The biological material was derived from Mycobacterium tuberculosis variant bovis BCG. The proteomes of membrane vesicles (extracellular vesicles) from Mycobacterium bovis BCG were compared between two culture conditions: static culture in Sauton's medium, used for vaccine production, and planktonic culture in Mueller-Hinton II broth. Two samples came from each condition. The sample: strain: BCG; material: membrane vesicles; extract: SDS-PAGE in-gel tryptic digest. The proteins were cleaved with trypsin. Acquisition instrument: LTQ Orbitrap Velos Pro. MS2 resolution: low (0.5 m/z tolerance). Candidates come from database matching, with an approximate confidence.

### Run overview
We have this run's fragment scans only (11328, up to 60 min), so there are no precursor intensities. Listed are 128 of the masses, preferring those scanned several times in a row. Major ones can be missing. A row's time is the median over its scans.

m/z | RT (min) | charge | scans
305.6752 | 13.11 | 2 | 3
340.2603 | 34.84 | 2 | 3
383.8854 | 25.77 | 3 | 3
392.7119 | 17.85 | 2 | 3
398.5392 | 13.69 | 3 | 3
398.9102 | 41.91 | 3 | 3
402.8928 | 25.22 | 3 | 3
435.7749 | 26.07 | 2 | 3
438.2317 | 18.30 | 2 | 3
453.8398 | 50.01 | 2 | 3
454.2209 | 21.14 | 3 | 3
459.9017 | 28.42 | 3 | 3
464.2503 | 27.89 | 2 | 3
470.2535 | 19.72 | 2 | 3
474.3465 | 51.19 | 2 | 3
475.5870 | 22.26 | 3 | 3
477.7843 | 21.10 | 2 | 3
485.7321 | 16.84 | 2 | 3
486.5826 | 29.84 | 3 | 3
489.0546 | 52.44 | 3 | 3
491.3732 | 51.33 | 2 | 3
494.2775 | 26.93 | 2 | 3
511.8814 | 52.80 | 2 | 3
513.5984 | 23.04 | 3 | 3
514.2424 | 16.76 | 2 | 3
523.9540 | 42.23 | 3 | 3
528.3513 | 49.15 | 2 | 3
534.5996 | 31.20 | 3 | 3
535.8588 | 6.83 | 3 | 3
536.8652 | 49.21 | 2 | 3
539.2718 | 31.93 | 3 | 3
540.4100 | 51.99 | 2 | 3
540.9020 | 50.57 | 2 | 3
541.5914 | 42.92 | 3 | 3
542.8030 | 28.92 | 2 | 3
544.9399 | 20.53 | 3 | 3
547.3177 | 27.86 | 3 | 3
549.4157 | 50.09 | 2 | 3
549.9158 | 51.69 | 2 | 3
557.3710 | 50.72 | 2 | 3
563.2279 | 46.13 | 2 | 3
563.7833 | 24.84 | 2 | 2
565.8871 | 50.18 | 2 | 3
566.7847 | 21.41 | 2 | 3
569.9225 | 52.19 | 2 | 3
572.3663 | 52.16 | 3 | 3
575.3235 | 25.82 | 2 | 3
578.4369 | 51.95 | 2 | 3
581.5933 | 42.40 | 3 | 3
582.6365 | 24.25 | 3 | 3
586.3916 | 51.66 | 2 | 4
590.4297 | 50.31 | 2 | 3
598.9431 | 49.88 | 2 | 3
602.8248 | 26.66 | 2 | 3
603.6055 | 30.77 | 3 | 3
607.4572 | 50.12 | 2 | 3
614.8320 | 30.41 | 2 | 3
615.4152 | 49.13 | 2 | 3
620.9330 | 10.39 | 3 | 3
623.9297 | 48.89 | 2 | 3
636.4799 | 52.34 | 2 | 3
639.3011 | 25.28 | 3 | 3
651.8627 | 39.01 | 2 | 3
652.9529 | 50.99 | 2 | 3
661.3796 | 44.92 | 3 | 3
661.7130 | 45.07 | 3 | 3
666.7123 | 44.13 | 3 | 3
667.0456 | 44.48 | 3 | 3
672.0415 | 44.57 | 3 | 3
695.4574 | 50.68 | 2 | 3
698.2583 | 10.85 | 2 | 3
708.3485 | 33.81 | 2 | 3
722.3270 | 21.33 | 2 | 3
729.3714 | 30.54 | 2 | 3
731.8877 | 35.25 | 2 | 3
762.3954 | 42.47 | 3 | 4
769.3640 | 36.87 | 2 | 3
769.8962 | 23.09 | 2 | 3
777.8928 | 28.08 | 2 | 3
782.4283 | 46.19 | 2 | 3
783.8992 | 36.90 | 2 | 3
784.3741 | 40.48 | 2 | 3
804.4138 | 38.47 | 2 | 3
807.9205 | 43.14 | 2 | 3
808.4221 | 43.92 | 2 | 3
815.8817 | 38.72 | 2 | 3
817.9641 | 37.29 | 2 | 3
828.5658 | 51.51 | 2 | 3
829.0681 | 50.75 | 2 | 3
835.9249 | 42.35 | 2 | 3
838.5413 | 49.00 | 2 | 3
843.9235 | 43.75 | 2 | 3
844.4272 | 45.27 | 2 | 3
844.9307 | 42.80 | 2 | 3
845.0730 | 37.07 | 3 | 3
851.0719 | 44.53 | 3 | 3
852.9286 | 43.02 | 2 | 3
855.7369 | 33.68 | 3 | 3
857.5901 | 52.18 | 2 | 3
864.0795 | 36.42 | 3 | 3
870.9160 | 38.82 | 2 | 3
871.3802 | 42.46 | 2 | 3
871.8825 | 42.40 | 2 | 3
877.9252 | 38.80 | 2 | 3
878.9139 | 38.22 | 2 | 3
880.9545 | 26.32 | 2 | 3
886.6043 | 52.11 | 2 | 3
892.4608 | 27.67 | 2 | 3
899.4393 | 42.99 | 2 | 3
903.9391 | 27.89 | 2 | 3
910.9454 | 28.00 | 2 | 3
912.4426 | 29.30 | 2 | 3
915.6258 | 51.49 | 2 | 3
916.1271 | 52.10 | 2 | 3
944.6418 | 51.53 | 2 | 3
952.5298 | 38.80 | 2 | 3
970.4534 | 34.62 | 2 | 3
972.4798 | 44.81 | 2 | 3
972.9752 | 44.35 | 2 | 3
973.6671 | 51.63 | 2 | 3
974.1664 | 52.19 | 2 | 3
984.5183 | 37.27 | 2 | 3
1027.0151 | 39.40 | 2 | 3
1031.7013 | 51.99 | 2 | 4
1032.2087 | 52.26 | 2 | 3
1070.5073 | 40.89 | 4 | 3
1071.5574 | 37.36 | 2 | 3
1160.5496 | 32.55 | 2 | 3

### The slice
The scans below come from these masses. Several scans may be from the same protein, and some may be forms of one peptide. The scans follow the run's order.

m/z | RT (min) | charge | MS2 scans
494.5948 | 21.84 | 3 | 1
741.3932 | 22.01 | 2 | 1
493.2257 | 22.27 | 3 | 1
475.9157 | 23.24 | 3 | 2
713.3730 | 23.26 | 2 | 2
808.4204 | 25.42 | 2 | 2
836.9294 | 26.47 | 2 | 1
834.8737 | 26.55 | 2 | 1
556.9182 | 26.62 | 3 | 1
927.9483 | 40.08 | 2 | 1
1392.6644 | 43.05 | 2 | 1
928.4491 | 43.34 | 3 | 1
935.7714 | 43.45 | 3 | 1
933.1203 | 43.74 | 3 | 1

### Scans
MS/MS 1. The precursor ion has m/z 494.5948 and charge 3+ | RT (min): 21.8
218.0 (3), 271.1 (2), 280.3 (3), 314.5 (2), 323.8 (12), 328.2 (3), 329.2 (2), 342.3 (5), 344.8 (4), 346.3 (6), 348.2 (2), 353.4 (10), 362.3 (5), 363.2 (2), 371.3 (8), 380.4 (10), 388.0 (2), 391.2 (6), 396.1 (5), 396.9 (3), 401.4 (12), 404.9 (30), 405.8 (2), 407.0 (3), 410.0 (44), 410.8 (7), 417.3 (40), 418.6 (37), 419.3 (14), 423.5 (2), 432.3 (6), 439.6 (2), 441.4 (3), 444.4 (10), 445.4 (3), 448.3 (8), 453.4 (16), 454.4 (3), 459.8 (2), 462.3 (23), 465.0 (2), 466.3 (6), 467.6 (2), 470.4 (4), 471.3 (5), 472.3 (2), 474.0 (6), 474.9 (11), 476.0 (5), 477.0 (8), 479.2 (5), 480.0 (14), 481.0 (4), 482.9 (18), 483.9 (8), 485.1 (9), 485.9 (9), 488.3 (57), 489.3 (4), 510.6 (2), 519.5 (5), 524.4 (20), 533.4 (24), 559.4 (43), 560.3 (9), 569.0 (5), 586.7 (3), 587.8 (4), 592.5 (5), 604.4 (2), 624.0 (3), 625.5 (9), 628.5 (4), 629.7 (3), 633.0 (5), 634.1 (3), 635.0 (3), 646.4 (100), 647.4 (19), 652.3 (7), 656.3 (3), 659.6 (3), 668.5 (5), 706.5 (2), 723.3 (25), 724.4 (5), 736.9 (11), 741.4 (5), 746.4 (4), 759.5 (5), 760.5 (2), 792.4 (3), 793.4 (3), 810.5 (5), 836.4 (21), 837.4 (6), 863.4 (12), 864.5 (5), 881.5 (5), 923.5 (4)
Peptide call: TLH(+57.02)DQALSAAAQAK, probability 55% or (+57.02)-TLHDQALSAAAQAK, probability 15%
The doubt is over which residue is modified.
Protein: PspA protein (pspA, P9WHP5), if the peptide is right
Peak identities, taking the likeliest candidate: 323.8 = y7^2, 346.3 = y3, 380.4 = y8^2, 391.2 = b3-H2O, 410.0 = b7-H2O^2, 417.3 = y4, 418.6 = b7^2, 453.4 = b8-H2O^2, 462.3 = b8^2, 480.0 = y10^2, 488.3 = y5, 489.3 = y5 M+1, 524.4 = b10-H2O^2 or b4, 533.4 = b10^2, 559.4 = y6, 560.3 = y6 M+1, 625.5 = y12-H2O^2, 646.4 = y7, 647.4 = y7 M+1, 652.3 = b5, 723.3 = b6, 724.4 = b6 M+1, 759.5 = y8, 760.5 = y8 M+1, 836.4 = b7, 837.4 = b7 M+1, 923.5 = b8

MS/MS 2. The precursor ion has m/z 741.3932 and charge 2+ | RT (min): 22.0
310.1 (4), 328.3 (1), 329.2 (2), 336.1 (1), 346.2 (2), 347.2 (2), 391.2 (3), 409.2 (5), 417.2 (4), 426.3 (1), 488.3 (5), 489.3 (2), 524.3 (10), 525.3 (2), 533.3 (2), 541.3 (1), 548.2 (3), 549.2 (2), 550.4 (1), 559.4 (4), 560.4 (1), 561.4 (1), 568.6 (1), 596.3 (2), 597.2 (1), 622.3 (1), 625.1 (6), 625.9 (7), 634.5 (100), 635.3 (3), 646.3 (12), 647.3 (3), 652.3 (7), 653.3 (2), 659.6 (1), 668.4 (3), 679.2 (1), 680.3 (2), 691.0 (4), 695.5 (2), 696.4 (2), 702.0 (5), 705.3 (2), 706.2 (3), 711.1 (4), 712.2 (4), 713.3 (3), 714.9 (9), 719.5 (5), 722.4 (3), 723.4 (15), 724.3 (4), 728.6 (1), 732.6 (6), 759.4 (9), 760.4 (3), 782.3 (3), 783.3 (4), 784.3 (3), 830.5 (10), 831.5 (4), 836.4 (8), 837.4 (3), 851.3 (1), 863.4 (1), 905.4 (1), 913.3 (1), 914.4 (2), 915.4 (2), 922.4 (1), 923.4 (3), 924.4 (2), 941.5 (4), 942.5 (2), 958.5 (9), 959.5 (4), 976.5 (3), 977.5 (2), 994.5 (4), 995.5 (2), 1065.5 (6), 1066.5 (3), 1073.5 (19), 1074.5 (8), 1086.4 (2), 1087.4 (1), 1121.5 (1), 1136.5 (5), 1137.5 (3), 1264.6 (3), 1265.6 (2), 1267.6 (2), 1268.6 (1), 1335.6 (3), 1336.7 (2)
Peptide call: TLH(+57.02)DQALSAAAQAK, probability 90%
Protein: PspA protein (pspA, P9WHP5)
Peak identities: 391.2 = b3-H2O, 409.2 = b3, 417.2 = y4, 488.3 = y5, 489.3 = y5 M+1, 524.3 = b4, 525.3 = b4 M+1, 559.4 = y6, 560.4 = y6 M+1, 634.5 = y12^2, 646.3 = y7, 647.3 = y7 M+1, 652.3 = b5, 653.3 = b5 M+1, 691.0 = y13^2, 706.2 = b6-NH3, 723.4 = b6, 724.3 = b6 M+1, 759.4 = y8, 760.4 = y8 M+1, 830.5 = y9, 831.5 = y9 M+1, 836.4 = b7, 837.4 = b7 M+1, 923.4 = b8, 924.4 = b8 M+1, 941.5 = y10-NH3, 942.5 = y10-NH3 M+1, 958.5 = y10, 959.5 = y10 M+1, 976.5 = b9-H2O, 994.5 = b9, 995.5 = b9 M+1, 1065.5 = b10, 1066.5 = b10 M+1, 1073.5 = y11, 1074.5 = y11 M+1, 1136.5 = b11, 1137.5 = b11 M+1, 1264.6 = b12, 1265.6 = b12 M+1, 1335.6 = b13, 1336.7 = b13 M+1

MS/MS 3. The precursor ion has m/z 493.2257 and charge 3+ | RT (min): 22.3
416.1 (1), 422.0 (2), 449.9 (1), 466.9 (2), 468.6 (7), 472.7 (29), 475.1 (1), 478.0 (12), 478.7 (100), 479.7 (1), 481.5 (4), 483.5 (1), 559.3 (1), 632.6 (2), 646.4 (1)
Peptide call: TLHDQALSAAAQAK and an iron(III) ion in place of three protons (+52.911 Da), position not fixed by the fragments, probability 40%
Protein: PspA protein (pspA, P9WHP5), if the peptide is right
Peak identities: none made

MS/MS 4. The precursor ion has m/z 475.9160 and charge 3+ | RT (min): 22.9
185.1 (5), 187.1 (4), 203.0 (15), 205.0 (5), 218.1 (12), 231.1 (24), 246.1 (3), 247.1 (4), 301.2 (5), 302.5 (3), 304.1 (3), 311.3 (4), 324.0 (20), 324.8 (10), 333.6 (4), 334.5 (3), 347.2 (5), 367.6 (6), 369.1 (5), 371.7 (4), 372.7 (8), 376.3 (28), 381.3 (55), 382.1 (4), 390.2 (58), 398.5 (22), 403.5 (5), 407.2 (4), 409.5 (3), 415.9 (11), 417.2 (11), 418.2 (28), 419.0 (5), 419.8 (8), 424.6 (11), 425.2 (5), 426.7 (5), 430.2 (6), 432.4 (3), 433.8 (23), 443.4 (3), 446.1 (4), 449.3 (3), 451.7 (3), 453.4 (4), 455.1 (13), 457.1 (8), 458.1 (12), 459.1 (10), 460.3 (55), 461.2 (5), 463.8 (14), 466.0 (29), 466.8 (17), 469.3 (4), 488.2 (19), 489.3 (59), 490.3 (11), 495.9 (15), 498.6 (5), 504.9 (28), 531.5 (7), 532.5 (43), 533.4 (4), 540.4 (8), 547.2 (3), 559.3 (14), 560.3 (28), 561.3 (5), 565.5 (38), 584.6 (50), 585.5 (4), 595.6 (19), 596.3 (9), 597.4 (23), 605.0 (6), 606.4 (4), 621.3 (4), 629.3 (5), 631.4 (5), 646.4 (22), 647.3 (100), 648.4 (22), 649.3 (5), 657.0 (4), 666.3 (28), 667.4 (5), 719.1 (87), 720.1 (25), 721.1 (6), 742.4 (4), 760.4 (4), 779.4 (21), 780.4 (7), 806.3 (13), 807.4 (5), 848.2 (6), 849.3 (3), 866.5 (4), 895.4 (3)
Peptide call: TLHDQALSAAAQ(+0.98)AK, probability 99%
Protein: PspA protein (pspA, P9WHP5)
Peak identities: 187.1 = a2, 218.1 = y2, 324.0 = y7^2 or a3, 347.2 = y3, 390.2 = b7^2, 418.2 = y4, 433.8 = b8^2, 460.3 = b9-H2O^2, 489.3 = y5, 490.3 = y5 M+1, 495.9 = b10-H2O^2, 504.9 = b10^2, 560.3 = y6, 561.3 = y6 M+1, 597.4 = y12-H2O^2, 647.3 = y7, 648.4 = y7 M+1, 666.3 = b6, 667.4 = b6 M+1, 760.4 = y8, 779.4 = b7, 780.4 = b7 M+1, 866.5 = b8

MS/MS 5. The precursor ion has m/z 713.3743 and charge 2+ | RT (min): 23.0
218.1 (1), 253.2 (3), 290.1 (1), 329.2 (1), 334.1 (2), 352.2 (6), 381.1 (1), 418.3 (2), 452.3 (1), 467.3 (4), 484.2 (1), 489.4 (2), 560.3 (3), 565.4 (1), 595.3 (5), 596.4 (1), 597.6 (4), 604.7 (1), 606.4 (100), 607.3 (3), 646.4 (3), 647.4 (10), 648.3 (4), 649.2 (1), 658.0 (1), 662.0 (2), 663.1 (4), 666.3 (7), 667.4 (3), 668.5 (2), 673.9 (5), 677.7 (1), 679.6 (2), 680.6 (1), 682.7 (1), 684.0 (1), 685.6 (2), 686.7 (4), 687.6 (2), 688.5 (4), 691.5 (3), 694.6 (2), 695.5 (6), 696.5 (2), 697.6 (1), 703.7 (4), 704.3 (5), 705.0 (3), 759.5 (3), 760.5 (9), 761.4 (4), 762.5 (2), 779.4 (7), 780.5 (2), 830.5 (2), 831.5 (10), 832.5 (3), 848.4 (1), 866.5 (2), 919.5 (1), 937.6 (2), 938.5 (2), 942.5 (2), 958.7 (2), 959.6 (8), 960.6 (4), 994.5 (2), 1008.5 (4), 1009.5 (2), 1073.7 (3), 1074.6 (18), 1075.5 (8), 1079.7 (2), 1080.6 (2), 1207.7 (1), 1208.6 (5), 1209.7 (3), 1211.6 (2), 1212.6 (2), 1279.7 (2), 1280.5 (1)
The same neutral mass as scan 4, in a different charge state and at about the same time. Recurring here: that scan's b6, b7, b8, y4, y5, y6, y7 and y8.
Peptide call: TLHDQALSAAAQ(+0.98)AK, probability 95%
Protein: PspA protein (pspA, P9WHP5)
Peak identities: 352.2 = b3, 418.3 = y4, 467.3 = b4, 489.4 = y5, 560.3 = y6, 595.3 = b5, 596.4 = b5 M+1, 606.4 = y12^2, 647.4 = y7, 663.1 = y13^2, 666.3 = b6, 667.4 = b6 M+1, 760.5 = y8, 779.4 = b7, 780.5 = b7 M+1, 831.5 = y9, 832.5 = y9 M+1, 866.5 = b8, 937.6 = b9, 959.6 = y10, 960.6 = y10 M+1, 1008.5 = b10, 1009.5 = b10 M+1, 1074.6 = y11, 1075.5 = y11 M+1, 1079.7 = b11, 1080.6 = b11 M+1, 1208.6 = b12, 1209.7 = b12 M+1, 1211.6 = y12, 1212.6 = y12 M+1, 1279.7 = b13, 1280.5 = b13 M+1

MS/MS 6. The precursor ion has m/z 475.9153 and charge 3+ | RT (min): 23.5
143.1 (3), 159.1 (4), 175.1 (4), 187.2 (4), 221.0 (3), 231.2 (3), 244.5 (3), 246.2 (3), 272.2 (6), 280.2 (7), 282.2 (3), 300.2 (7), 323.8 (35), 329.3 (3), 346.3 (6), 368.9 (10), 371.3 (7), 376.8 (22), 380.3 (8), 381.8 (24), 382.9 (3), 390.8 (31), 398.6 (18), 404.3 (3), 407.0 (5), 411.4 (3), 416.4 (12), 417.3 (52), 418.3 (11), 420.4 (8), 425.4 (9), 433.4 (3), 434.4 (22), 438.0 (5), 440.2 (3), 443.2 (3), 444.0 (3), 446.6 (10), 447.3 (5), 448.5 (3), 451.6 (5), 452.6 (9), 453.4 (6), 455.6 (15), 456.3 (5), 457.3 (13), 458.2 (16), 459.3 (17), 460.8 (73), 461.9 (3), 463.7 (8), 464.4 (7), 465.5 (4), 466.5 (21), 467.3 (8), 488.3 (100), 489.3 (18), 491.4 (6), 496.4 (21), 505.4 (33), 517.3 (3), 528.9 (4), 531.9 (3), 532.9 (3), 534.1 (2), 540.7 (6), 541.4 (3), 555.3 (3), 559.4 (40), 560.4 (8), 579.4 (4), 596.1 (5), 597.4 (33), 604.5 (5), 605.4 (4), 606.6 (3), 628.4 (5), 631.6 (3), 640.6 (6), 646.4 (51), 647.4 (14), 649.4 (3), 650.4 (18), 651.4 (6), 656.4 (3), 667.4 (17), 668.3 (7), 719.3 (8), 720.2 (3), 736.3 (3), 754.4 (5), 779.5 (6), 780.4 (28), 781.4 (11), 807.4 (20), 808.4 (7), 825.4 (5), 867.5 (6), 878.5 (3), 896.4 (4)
Compared with scan 2, the neutral mass is about 56.05 Da lighter. Shared peaks include scan 2's y4, y5, y6 and y7. Shifted by that mass: that scan's b6 to 667.4, b7 to 780.4, b8 to 867.5.
Peptide call: TLHDQ(+0.98)ALSAAAQAK, probability 98%
Protein: PspA protein (pspA, P9WHP5)
Peak identities: 323.8 = y7^2, 346.3 = y3, 380.3 = y8^2, 381.8 = b7-H2O^2, 390.8 = b7^2, 417.3 = y4, 418.3 = y4 M+1, 425.4 = b8-H2O^2, 434.4 = b8^2, 460.8 = b9-H2O^2, 488.3 = y5, 489.3 = y5 M+1, 496.4 = b10-H2O^2, 505.4 = b10^2, 559.4 = y6, 560.4 = y6 M+1, 597.4 = y12-H2O^2, 646.4 = y7, 647.4 = y7 M+1, 650.4 = b6-NH3, 651.4 = b6-NH3 M+1, 667.4 = b6, 668.3 = b6 M+1, 780.4 = b7, 781.4 = b7 M+1, 867.5 = b8

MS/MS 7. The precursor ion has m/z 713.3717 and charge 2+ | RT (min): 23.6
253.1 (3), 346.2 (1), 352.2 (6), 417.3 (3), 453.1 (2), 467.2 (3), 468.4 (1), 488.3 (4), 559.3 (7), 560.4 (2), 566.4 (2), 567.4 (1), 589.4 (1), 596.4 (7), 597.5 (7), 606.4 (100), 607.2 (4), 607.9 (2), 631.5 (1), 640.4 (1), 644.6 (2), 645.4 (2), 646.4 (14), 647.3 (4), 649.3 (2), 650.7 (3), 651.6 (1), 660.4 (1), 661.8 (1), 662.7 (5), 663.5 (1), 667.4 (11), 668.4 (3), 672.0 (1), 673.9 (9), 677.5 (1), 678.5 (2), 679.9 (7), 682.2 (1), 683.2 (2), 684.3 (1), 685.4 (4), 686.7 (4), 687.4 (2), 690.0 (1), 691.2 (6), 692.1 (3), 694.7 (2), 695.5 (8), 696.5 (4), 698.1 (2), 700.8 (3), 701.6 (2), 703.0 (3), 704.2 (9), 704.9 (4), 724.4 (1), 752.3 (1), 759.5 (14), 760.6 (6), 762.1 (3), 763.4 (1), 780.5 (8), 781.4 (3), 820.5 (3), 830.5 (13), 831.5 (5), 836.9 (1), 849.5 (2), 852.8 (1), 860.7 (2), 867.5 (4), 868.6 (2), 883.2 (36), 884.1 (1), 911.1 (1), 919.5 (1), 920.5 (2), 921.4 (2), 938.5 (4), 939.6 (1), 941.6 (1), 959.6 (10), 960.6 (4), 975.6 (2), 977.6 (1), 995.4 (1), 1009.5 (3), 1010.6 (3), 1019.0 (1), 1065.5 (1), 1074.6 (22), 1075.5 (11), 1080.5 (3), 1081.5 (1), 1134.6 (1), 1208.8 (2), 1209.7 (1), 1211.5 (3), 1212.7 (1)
Same neutral mass as scan 6, at another charge and at about the same time. The peaks in common include that scan's b6, b7, b8, y4, y5, y6 and y7.
Peptide call: TLHDQ(+0.98)ALSAAAQAK, probability 99%
Protein: PspA protein (pspA, P9WHP5)
Peak identities: 352.2 = b3, 417.3 = y4, 467.2 = b4, 488.3 = y5, 559.3 = y6, 560.4 = y6 M+1, 596.4 = b5, 606.4 = y12^2, 646.4 = y7, 647.3 = y7 M+1, 667.4 = b6, 668.4 = b6 M+1, 704.2 = parent-H2O^2, 759.5 = y8, 760.6 = y8 M+1, 780.5 = b7, 781.4 = b7 M+1, 830.5 = y9, 831.5 = y9 M+1, 867.5 = b8, 868.6 = b8 M+1, 938.5 = b9, 939.6 = b9 M+1, 959.6 = y10, 960.6 = y10 M+1, 1009.5 = b10, 1074.6 = y11, 1075.5 = y11 M+1, 1080.5 = b11, 1081.5 = b11 M+1, 1211.5 = y12, 1212.7 = y12 M+1

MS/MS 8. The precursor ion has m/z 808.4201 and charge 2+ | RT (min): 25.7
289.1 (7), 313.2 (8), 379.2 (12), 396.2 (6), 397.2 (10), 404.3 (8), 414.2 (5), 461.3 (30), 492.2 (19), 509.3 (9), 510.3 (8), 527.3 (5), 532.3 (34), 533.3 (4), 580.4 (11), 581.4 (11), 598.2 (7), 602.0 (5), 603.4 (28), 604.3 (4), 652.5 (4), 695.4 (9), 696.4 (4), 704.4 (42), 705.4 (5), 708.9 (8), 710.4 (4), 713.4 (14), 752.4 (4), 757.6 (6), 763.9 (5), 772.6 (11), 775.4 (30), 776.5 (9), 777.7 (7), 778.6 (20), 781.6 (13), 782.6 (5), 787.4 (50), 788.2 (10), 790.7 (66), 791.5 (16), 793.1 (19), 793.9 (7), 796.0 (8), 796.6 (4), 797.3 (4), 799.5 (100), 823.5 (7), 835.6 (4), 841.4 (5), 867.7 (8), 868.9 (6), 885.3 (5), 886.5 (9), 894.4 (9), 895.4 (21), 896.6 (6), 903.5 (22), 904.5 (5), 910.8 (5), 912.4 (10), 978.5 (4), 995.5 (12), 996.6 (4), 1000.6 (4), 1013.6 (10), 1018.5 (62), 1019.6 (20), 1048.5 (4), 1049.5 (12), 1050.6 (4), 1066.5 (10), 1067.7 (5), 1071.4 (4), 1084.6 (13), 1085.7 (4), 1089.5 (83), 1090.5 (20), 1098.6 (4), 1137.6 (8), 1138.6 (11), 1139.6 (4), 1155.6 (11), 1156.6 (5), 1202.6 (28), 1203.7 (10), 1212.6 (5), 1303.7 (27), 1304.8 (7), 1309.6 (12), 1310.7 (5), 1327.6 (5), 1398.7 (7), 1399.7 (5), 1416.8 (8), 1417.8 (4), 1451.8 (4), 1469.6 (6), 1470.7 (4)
Peptide call: QALTLADQATAAGDAAK, probability 99%
Protein: PspA protein (pspA, P9WHP5)
Peak identities: 289.1 = y3, 313.2 = b3, 379.2 = y9-H2O^2, 396.2 = b4-H2O, 397.2 = b4-NH3, 404.3 = y4, 414.2 = b4, 461.3 = y5, 509.3 = b5-H2O, 527.3 = b5, 532.3 = y6, 533.3 = y6 M+1, 580.4 = b6-H2O, 598.2 = b6, 602.0 = y13^2, 603.4 = y7, 604.3 = y7 M+1, 652.5 = y14^2, 695.4 = b7-H2O, 704.4 = y8, 705.4 = y8 M+1, 708.9 = y15^2, 713.4 = b7, 775.4 = y9, 776.5 = y9 M+1, 799.5 = parent-H2O^2, 823.5 = b8-H2O, 841.4 = b8, 886.5 = y10-NH3, 894.4 = b9-H2O, 895.4 = b9-NH3, 896.6 = b9-NH3 M+1, 903.5 = y10, 904.5 = y10 M+1, 912.4 = b9, 995.5 = b10-H2O, 1000.6 = y11-H2O, 1013.6 = b10, 1018.5 = y11, 1019.6 = y11 M+1, 1066.5 = b11-H2O, 1071.4 = y12-H2O, 1084.6 = b11, 1085.7 = b11 M+1, 1089.5 = y12, 1090.5 = y12 M+1, 1137.6 = b12-H2O, 1138.6 = b12-NH3, 1139.6 = b12-NH3 M+1, 1155.6 = b12, 1156.6 = b12 M+1, 1202.6 = y13, 1203.7 = y13 M+1, 1212.6 = b13, 1303.7 = y14, 1304.8 = y14 M+1, 1309.6 = b14-H2O, 1327.6 = b14, 1416.8 = y15, 1417.8 = y15 M+1, 1451.8 = b16-H2O, 1469.6 = b16

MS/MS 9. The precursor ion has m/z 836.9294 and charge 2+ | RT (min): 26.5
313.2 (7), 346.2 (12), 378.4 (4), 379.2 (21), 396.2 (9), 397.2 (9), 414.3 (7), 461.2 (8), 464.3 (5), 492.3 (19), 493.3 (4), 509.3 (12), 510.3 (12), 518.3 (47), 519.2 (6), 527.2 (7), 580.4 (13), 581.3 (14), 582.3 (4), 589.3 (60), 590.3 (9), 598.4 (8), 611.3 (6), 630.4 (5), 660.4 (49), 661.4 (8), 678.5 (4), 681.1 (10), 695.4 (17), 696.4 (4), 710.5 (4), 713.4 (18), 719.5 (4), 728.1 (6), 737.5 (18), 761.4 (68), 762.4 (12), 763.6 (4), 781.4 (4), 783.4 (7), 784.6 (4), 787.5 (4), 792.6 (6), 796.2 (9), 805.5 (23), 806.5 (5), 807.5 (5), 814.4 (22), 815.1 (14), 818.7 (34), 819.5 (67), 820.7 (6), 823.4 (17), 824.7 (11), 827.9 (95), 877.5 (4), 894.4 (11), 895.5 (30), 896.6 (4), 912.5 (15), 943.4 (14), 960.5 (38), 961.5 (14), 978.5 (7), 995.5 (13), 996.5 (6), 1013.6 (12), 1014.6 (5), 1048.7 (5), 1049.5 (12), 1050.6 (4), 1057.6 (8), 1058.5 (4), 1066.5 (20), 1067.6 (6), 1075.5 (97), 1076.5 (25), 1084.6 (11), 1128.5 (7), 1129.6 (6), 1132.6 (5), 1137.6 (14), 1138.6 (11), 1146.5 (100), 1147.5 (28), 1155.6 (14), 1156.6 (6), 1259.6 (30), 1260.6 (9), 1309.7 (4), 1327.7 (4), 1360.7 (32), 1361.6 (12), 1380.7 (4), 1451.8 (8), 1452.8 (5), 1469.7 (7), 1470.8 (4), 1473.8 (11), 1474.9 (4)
Peptide call: no confident match

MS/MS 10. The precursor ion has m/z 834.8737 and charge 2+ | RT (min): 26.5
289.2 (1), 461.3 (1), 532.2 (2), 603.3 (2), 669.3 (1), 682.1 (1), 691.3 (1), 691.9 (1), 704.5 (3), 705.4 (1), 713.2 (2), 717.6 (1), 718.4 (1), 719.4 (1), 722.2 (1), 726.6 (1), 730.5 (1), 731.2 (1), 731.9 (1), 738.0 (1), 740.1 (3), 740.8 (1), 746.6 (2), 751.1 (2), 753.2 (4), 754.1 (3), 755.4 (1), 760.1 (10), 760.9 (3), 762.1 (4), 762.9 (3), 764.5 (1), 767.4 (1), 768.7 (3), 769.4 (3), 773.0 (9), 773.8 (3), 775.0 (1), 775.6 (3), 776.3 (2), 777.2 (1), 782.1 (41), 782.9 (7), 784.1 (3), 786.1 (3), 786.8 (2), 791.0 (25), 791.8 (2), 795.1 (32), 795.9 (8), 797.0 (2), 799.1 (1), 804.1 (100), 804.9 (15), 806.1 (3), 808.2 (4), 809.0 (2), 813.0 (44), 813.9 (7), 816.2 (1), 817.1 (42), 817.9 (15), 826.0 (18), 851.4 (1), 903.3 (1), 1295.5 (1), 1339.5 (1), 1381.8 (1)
Peptide call: QALTLADQATAAGDAAK + an iron(III) ion in place of three protons (+52.911 Da) (site open), probability 40%
Protein: PspA protein (pspA, P9WHP5), if the peptide is right
Peak identities: 532.2 = y6, 704.5 = y8, 705.4 = y8 M+1, 775.6 = y9, 826.0 = parent-H2O^2

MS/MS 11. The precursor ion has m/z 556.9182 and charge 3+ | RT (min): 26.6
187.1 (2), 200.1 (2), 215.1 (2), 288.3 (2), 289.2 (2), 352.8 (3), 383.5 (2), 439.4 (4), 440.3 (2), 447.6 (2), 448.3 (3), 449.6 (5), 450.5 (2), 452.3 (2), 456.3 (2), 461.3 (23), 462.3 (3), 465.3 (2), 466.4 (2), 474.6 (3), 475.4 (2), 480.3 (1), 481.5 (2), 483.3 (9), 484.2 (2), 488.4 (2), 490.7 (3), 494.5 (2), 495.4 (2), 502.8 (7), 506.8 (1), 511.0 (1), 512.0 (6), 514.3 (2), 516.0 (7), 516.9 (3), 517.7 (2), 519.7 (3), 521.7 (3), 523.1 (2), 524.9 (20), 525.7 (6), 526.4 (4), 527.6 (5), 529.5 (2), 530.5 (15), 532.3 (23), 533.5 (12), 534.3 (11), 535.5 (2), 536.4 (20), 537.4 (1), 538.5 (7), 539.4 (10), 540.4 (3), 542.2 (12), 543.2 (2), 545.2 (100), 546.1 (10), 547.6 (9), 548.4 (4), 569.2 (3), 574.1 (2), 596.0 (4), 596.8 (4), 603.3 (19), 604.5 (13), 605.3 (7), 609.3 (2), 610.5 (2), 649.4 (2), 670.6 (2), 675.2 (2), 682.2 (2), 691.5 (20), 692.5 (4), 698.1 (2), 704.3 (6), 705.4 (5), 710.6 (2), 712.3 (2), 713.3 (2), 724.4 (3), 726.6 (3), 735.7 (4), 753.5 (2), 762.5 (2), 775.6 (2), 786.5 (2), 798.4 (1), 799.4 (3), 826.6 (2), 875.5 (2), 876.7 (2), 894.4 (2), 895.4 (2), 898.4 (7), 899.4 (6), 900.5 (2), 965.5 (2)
Relative to scan 8, this peptide measures about 52.91 Da heavier. Shared peaks include scan 8's y5, y6, y7 and y8.
Peptide call: QALTLADQATAAGDAAK, carrying an iron(III) ion in place of three protons (+52.911 Da) at an undetermined site, probability 90%
Protein: PspA protein (pspA, P9WHP5)
Peak identities: 352.8 = y8^2, 461.3 = y5, 462.3 = y5 M+1, 483.3 = b9^2, 524.9 = b10-H2O^2, 532.3 = y6, 536.4 = y11^2, 603.3 = y7, 704.3 = y8

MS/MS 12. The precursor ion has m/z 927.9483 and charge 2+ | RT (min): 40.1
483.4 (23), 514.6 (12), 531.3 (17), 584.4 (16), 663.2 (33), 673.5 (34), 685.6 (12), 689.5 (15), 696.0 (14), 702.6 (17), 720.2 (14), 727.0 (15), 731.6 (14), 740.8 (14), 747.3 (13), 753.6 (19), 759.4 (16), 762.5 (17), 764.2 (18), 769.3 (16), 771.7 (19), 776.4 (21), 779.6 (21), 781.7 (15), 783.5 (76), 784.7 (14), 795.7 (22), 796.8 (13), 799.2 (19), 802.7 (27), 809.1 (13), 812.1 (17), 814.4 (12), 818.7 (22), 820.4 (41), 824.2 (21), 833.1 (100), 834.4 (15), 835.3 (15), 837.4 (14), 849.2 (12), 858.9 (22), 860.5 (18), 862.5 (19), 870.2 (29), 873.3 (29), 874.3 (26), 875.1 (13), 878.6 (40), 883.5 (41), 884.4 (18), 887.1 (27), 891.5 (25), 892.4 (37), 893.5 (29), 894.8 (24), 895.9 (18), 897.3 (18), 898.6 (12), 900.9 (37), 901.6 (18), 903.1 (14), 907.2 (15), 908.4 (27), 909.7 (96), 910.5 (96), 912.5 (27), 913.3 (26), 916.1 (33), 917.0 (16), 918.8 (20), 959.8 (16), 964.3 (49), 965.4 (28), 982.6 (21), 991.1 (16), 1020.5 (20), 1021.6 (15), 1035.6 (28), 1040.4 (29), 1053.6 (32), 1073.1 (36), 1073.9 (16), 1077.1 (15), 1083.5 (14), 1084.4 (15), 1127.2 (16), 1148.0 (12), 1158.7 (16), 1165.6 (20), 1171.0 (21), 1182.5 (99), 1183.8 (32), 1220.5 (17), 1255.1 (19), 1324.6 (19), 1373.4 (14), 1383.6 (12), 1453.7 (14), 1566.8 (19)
Peptide call: ATEYNNAAEAFAAQLVTA, probability 90%
Protein: PspA protein (pspA, P9WHP5)
Peak identities: 531.3 = y5, 673.5 = y7, 747.3 = b7-NH3, 764.2 = b7, 820.4 = y8, 835.3 = b8, 891.5 = y9, 918.8 = parent-H2O^2, 964.3 = b9, 965.4 = b9 M+1, 1020.5 = y10, 1021.6 = y10 M+1, 1035.6 = b10, 1182.5 = b11, 1324.6 = b13

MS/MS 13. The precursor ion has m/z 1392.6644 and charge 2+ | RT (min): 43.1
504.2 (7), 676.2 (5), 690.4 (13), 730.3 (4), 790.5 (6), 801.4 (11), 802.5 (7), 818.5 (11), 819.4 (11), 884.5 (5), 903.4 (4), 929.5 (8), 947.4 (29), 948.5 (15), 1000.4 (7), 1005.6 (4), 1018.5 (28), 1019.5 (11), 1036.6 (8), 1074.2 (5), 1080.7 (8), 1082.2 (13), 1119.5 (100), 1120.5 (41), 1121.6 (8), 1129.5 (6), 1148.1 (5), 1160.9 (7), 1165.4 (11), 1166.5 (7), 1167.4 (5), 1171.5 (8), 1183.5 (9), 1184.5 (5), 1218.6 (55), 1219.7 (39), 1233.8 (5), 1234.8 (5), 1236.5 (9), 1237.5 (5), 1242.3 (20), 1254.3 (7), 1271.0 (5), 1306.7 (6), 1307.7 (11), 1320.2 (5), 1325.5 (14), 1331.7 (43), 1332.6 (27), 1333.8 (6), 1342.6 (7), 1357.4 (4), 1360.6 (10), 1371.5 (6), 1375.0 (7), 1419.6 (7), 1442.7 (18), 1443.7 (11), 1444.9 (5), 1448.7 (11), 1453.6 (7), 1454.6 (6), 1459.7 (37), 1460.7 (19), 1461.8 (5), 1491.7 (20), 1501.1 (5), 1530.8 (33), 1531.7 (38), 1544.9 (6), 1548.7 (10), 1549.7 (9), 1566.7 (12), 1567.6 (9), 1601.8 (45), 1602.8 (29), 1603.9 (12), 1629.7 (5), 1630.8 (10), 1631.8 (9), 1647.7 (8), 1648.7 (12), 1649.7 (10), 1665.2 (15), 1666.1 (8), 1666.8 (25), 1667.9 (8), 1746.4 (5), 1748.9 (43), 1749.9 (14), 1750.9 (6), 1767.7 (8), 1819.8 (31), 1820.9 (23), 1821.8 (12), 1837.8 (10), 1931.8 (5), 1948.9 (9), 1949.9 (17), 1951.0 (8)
Peptide call: ATEYNN(+0.98)AAEAFAAQLVTAEQSVEDLK, probability 45% or ATEYN(+0.98)NAAEAFAAQLVTAEQSVEDLK, probability 45%
The doubt is over which residue is modified.
Protein: PspA protein (pspA, P9WHP5)
Peak identities, taking the likeliest candidate: 504.2 = y4, 676.2 = b6-H2O, 690.4 = y6, 730.3 = y13^2, 801.4 = y7-NH3 or y15^2, 818.5 = y7, 819.4 = b8-NH3, 929.5 = y8-H2O, 947.4 = b9-H2O or y8, 1000.4 = y9-H2O, 1018.5 = y9, 1119.5 = y10, 1120.5 = y10 M+1, 1165.4 = b11-H2O, 1183.5 = b11, 1184.5 = b11 M+1, 1218.6 = y11, 1219.7 = y11 M+1, 1236.5 = b12-H2O, 1242.3 = y23^2, 1306.7 = y24^2, 1325.5 = b13, 1331.7 = y12, 1332.6 = y12 M+1, 1442.7 = y13-NH3, 1443.7 = y13-NH3 M+1, 1453.6 = b14, 1454.6 = b14 M+1, 1459.7 = y13, 1460.7 = y13 M+1, 1530.8 = y14, 1531.7 = y14 M+1, 1548.7 = b15-H2O, 1549.7 = b15-H2O M+1, 1566.7 = b15, 1567.6 = b15 M+1, 1601.8 = y15, 1602.8 = y15 M+1, 1647.7 = b16-H2O, 1648.7 = b16-NH3, 1649.7 = b16-NH3 M+1, 1748.9 = y16, 1749.9 = y16 M+1, 1819.8 = y17 or b18-H2O, 1837.8 = b18, 1948.9 = y18, 1949.9 = b19-NH3, 1951.0 = b19-NH3 M+1

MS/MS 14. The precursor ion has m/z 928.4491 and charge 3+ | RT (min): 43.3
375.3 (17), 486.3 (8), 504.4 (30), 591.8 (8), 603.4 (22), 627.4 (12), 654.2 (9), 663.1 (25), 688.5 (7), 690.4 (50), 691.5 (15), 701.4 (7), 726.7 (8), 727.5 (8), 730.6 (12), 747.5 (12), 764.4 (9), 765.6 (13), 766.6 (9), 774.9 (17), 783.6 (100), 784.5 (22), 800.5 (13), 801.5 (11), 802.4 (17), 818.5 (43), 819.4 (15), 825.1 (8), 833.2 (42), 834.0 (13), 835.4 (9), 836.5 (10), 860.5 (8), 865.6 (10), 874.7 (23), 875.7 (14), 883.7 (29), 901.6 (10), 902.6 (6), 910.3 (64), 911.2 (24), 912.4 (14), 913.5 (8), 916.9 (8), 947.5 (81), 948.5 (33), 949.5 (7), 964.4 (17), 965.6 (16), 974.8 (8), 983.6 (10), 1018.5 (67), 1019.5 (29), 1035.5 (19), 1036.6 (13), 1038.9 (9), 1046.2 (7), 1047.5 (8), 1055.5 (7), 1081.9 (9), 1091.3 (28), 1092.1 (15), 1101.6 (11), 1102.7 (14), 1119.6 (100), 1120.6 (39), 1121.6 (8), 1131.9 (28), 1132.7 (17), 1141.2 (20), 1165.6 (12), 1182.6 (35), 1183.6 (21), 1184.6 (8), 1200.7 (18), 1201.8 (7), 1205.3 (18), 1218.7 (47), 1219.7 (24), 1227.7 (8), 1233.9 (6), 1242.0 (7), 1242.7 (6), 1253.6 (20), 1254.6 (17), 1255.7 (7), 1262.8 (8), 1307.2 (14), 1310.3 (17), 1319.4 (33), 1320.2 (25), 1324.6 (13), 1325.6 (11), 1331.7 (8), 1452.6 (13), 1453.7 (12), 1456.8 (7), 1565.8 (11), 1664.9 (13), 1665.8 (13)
Against scan 12, the neutral mass is about 928.44 Da heavier. Shared peaks include that scan's b7, b8, b9, b10, b11 and b13.
Peptide call: ATEYNNAAEAFAAQLVTAEQSVEDLK, probability 99%
Protein: PspA protein (pspA, P9WHP5)
Peak identities: 375.3 = y3, 486.3 = y4-H2O, 504.4 = y4, 591.8 = b11^2, 603.4 = y5, 663.1 = b13^2, 690.4 = y6, 691.5 = y6 M+1, 726.7 = b14^2, 730.6 = y13^2, 764.4 = b7, 783.6 = b15^2, 818.5 = y7, 819.4 = y7 M+1, 833.2 = b16^2, 835.4 = b8, 883.7 = b17^2, 910.3 = b18-H2O^2 or y17^2, 947.5 = y8, 948.5 = y8 M+1, 964.4 = b9, 983.6 = b19^2, 1018.5 = y9, 1019.5 = y9 M+1, 1035.5 = b10, 1036.6 = b10 M+1, 1046.2 = y20^2, 1047.5 = b20^2, 1091.3 = b21^2, 1101.6 = y10-H2O, 1119.6 = y10, 1120.6 = y10 M+1, 1165.6 = b11-NH3, 1182.6 = b11, 1183.6 = b11 M+1, 1200.7 = y11-H2O, 1201.8 = y11-H2O M+1, 1205.3 = b23^2, 1218.7 = y11, 1219.7 = y11 M+1, 1242.0 = y23^2, 1253.6 = b12, 1254.6 = b12 M+1, 1262.8 = b24^2, 1310.3 = b25-H2O^2, 1319.4 = b25^2, 1324.6 = b13, 1325.6 = b13 M+1, 1331.7 = y12, 1452.6 = b14, 1453.7 = b14 M+1, 1565.8 = b15, 1664.9 = b16, 1665.8 = b16 M+1

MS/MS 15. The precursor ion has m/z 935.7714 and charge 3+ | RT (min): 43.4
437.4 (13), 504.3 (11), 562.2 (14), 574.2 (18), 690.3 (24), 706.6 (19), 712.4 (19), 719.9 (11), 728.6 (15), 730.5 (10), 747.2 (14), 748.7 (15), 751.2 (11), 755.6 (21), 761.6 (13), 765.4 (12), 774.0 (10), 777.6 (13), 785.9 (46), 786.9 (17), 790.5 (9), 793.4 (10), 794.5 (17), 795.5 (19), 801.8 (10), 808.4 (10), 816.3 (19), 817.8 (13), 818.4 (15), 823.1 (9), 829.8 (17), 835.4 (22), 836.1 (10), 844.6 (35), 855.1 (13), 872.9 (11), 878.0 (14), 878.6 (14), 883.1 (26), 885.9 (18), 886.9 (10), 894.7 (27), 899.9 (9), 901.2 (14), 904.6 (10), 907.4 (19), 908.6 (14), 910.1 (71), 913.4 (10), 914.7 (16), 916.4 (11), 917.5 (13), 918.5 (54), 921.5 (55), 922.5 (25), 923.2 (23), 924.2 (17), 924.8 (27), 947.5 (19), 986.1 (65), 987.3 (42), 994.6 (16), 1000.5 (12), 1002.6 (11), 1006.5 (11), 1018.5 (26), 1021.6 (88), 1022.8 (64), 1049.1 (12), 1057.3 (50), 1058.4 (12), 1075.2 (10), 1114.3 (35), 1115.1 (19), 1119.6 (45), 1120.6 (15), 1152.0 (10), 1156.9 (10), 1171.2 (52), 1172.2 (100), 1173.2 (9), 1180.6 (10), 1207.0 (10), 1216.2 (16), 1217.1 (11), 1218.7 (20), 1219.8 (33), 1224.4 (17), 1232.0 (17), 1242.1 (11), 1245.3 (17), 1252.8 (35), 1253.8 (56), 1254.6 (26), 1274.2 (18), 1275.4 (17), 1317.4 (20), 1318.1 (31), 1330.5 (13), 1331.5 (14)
Compared with scan 14, this peptide measures about 21.97 Da heavier. The peaks in common include scan 14's y6, y7, y8, y9, y10, y11, y12 and y13^2. Moved by the same mass, divided by the ion's charge: scan 14's b15^2 to 794.5, b17^2 to 894.7, b19^2 to 994.6, b23^2 to 1216.2, y23^2 to 1252.8.
Peptide call: ATEYNNAAEAFAAQLVTAEQSVEDLK with a sodium ion in place of a proton (+21.982 Da) (unlocalised), probability 90%
Protein: PspA protein (pspA, P9WHP5)
Peak identities: 504.3 = y4, 690.3 = y6, 730.5 = y13^2, 794.5 = b15^2, 818.4 = y7, 835.4 = b8, 894.7 = b17^2, 947.5 = y8, 986.1 = y18^2, 994.6 = b19^2, 1018.5 = y9, 1021.6 = y19^2, 1057.3 = y20^2 or b10, 1114.3 = y21^2, 1119.6 = y10, 1120.6 = y10 M+1, 1171.2 = y22^2, 1216.2 = b23^2, 1218.7 = y11, 1252.8 = y23^2, 1331.5 = y12

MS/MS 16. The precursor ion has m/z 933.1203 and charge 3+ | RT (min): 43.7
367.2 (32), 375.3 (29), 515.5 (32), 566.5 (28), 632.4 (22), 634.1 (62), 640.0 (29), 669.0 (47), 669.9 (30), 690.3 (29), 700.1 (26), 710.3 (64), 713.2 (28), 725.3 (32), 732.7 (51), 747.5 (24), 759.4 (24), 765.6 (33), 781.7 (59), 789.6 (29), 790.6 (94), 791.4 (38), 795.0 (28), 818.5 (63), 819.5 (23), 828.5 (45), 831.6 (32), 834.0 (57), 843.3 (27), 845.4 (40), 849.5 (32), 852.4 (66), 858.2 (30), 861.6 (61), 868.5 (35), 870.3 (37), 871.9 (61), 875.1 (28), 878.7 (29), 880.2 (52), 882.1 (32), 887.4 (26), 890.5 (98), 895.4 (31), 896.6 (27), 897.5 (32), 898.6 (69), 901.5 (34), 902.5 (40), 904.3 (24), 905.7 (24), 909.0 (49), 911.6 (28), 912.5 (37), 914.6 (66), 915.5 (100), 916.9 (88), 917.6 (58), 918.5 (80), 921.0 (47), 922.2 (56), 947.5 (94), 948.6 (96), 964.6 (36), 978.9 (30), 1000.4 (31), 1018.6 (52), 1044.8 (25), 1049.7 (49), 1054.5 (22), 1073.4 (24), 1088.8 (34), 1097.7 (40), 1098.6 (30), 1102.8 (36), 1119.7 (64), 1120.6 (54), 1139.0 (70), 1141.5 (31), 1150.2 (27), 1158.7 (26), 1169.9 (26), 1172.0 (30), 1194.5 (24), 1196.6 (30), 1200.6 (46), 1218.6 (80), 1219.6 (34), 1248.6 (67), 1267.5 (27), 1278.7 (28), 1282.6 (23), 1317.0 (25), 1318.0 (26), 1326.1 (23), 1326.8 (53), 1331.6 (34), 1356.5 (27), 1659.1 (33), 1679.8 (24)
Peptide call: unidentified

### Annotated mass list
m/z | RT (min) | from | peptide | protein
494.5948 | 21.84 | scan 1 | TLH(+57.02)DQALSAAAQAK (uncertain) | pspA, if the peptide is right
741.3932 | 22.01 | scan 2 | TLH(+57.02)DQALSAAAQAK | pspA
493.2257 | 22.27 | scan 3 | TLHDQALSAAAQAK with an iron(III) ion in place of three protons (+52.911 Da); the site is not settled (only a guess) | pspA, if the peptide is right
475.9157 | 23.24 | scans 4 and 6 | TLHDQALSAAAQ(+0.98)AK | pspA
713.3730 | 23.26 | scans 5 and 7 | TLHDQ(+0.98)ALSAAAQAK | pspA
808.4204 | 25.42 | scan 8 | QALTLADQATAAGDAAK | pspA
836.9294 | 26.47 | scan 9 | unassigned | -
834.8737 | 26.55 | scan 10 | QALTLADQATAAGDAAK plus an iron(III) ion in place of three protons (+52.911 Da), site not determined (only a guess) | pspA, if the peptide is right
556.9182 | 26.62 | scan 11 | QALTLADQATAAGDAAK with an iron(III) ion in place of three protons (+52.911 Da); the site is not settled | pspA
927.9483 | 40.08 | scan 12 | ATEYNNAAEAFAAQLVTA | pspA
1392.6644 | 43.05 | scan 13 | ATEYNN(+0.98)AAEAFAAQLVTAEQSVEDLK (site uncertain) | pspA
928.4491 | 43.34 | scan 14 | ATEYNNAAEAFAAQLVTAEQSVEDLK | pspA
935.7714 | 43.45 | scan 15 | ATEYNNAAEAFAAQLVTAEQSVEDLK + a sodium ion in place of a proton (+21.982 Da) (site open) | pspA
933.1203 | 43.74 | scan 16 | unassigned | -

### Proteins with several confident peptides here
- Scans 2, 4, 5, 6, 7, 8, 11, 12, 13, 14 and 15: 4 peptides of PspA protein (pspA, P9WHP5). These scans cover residues 78-134 of its 270 residues. Scans 1, 3 and 10 may belong here too.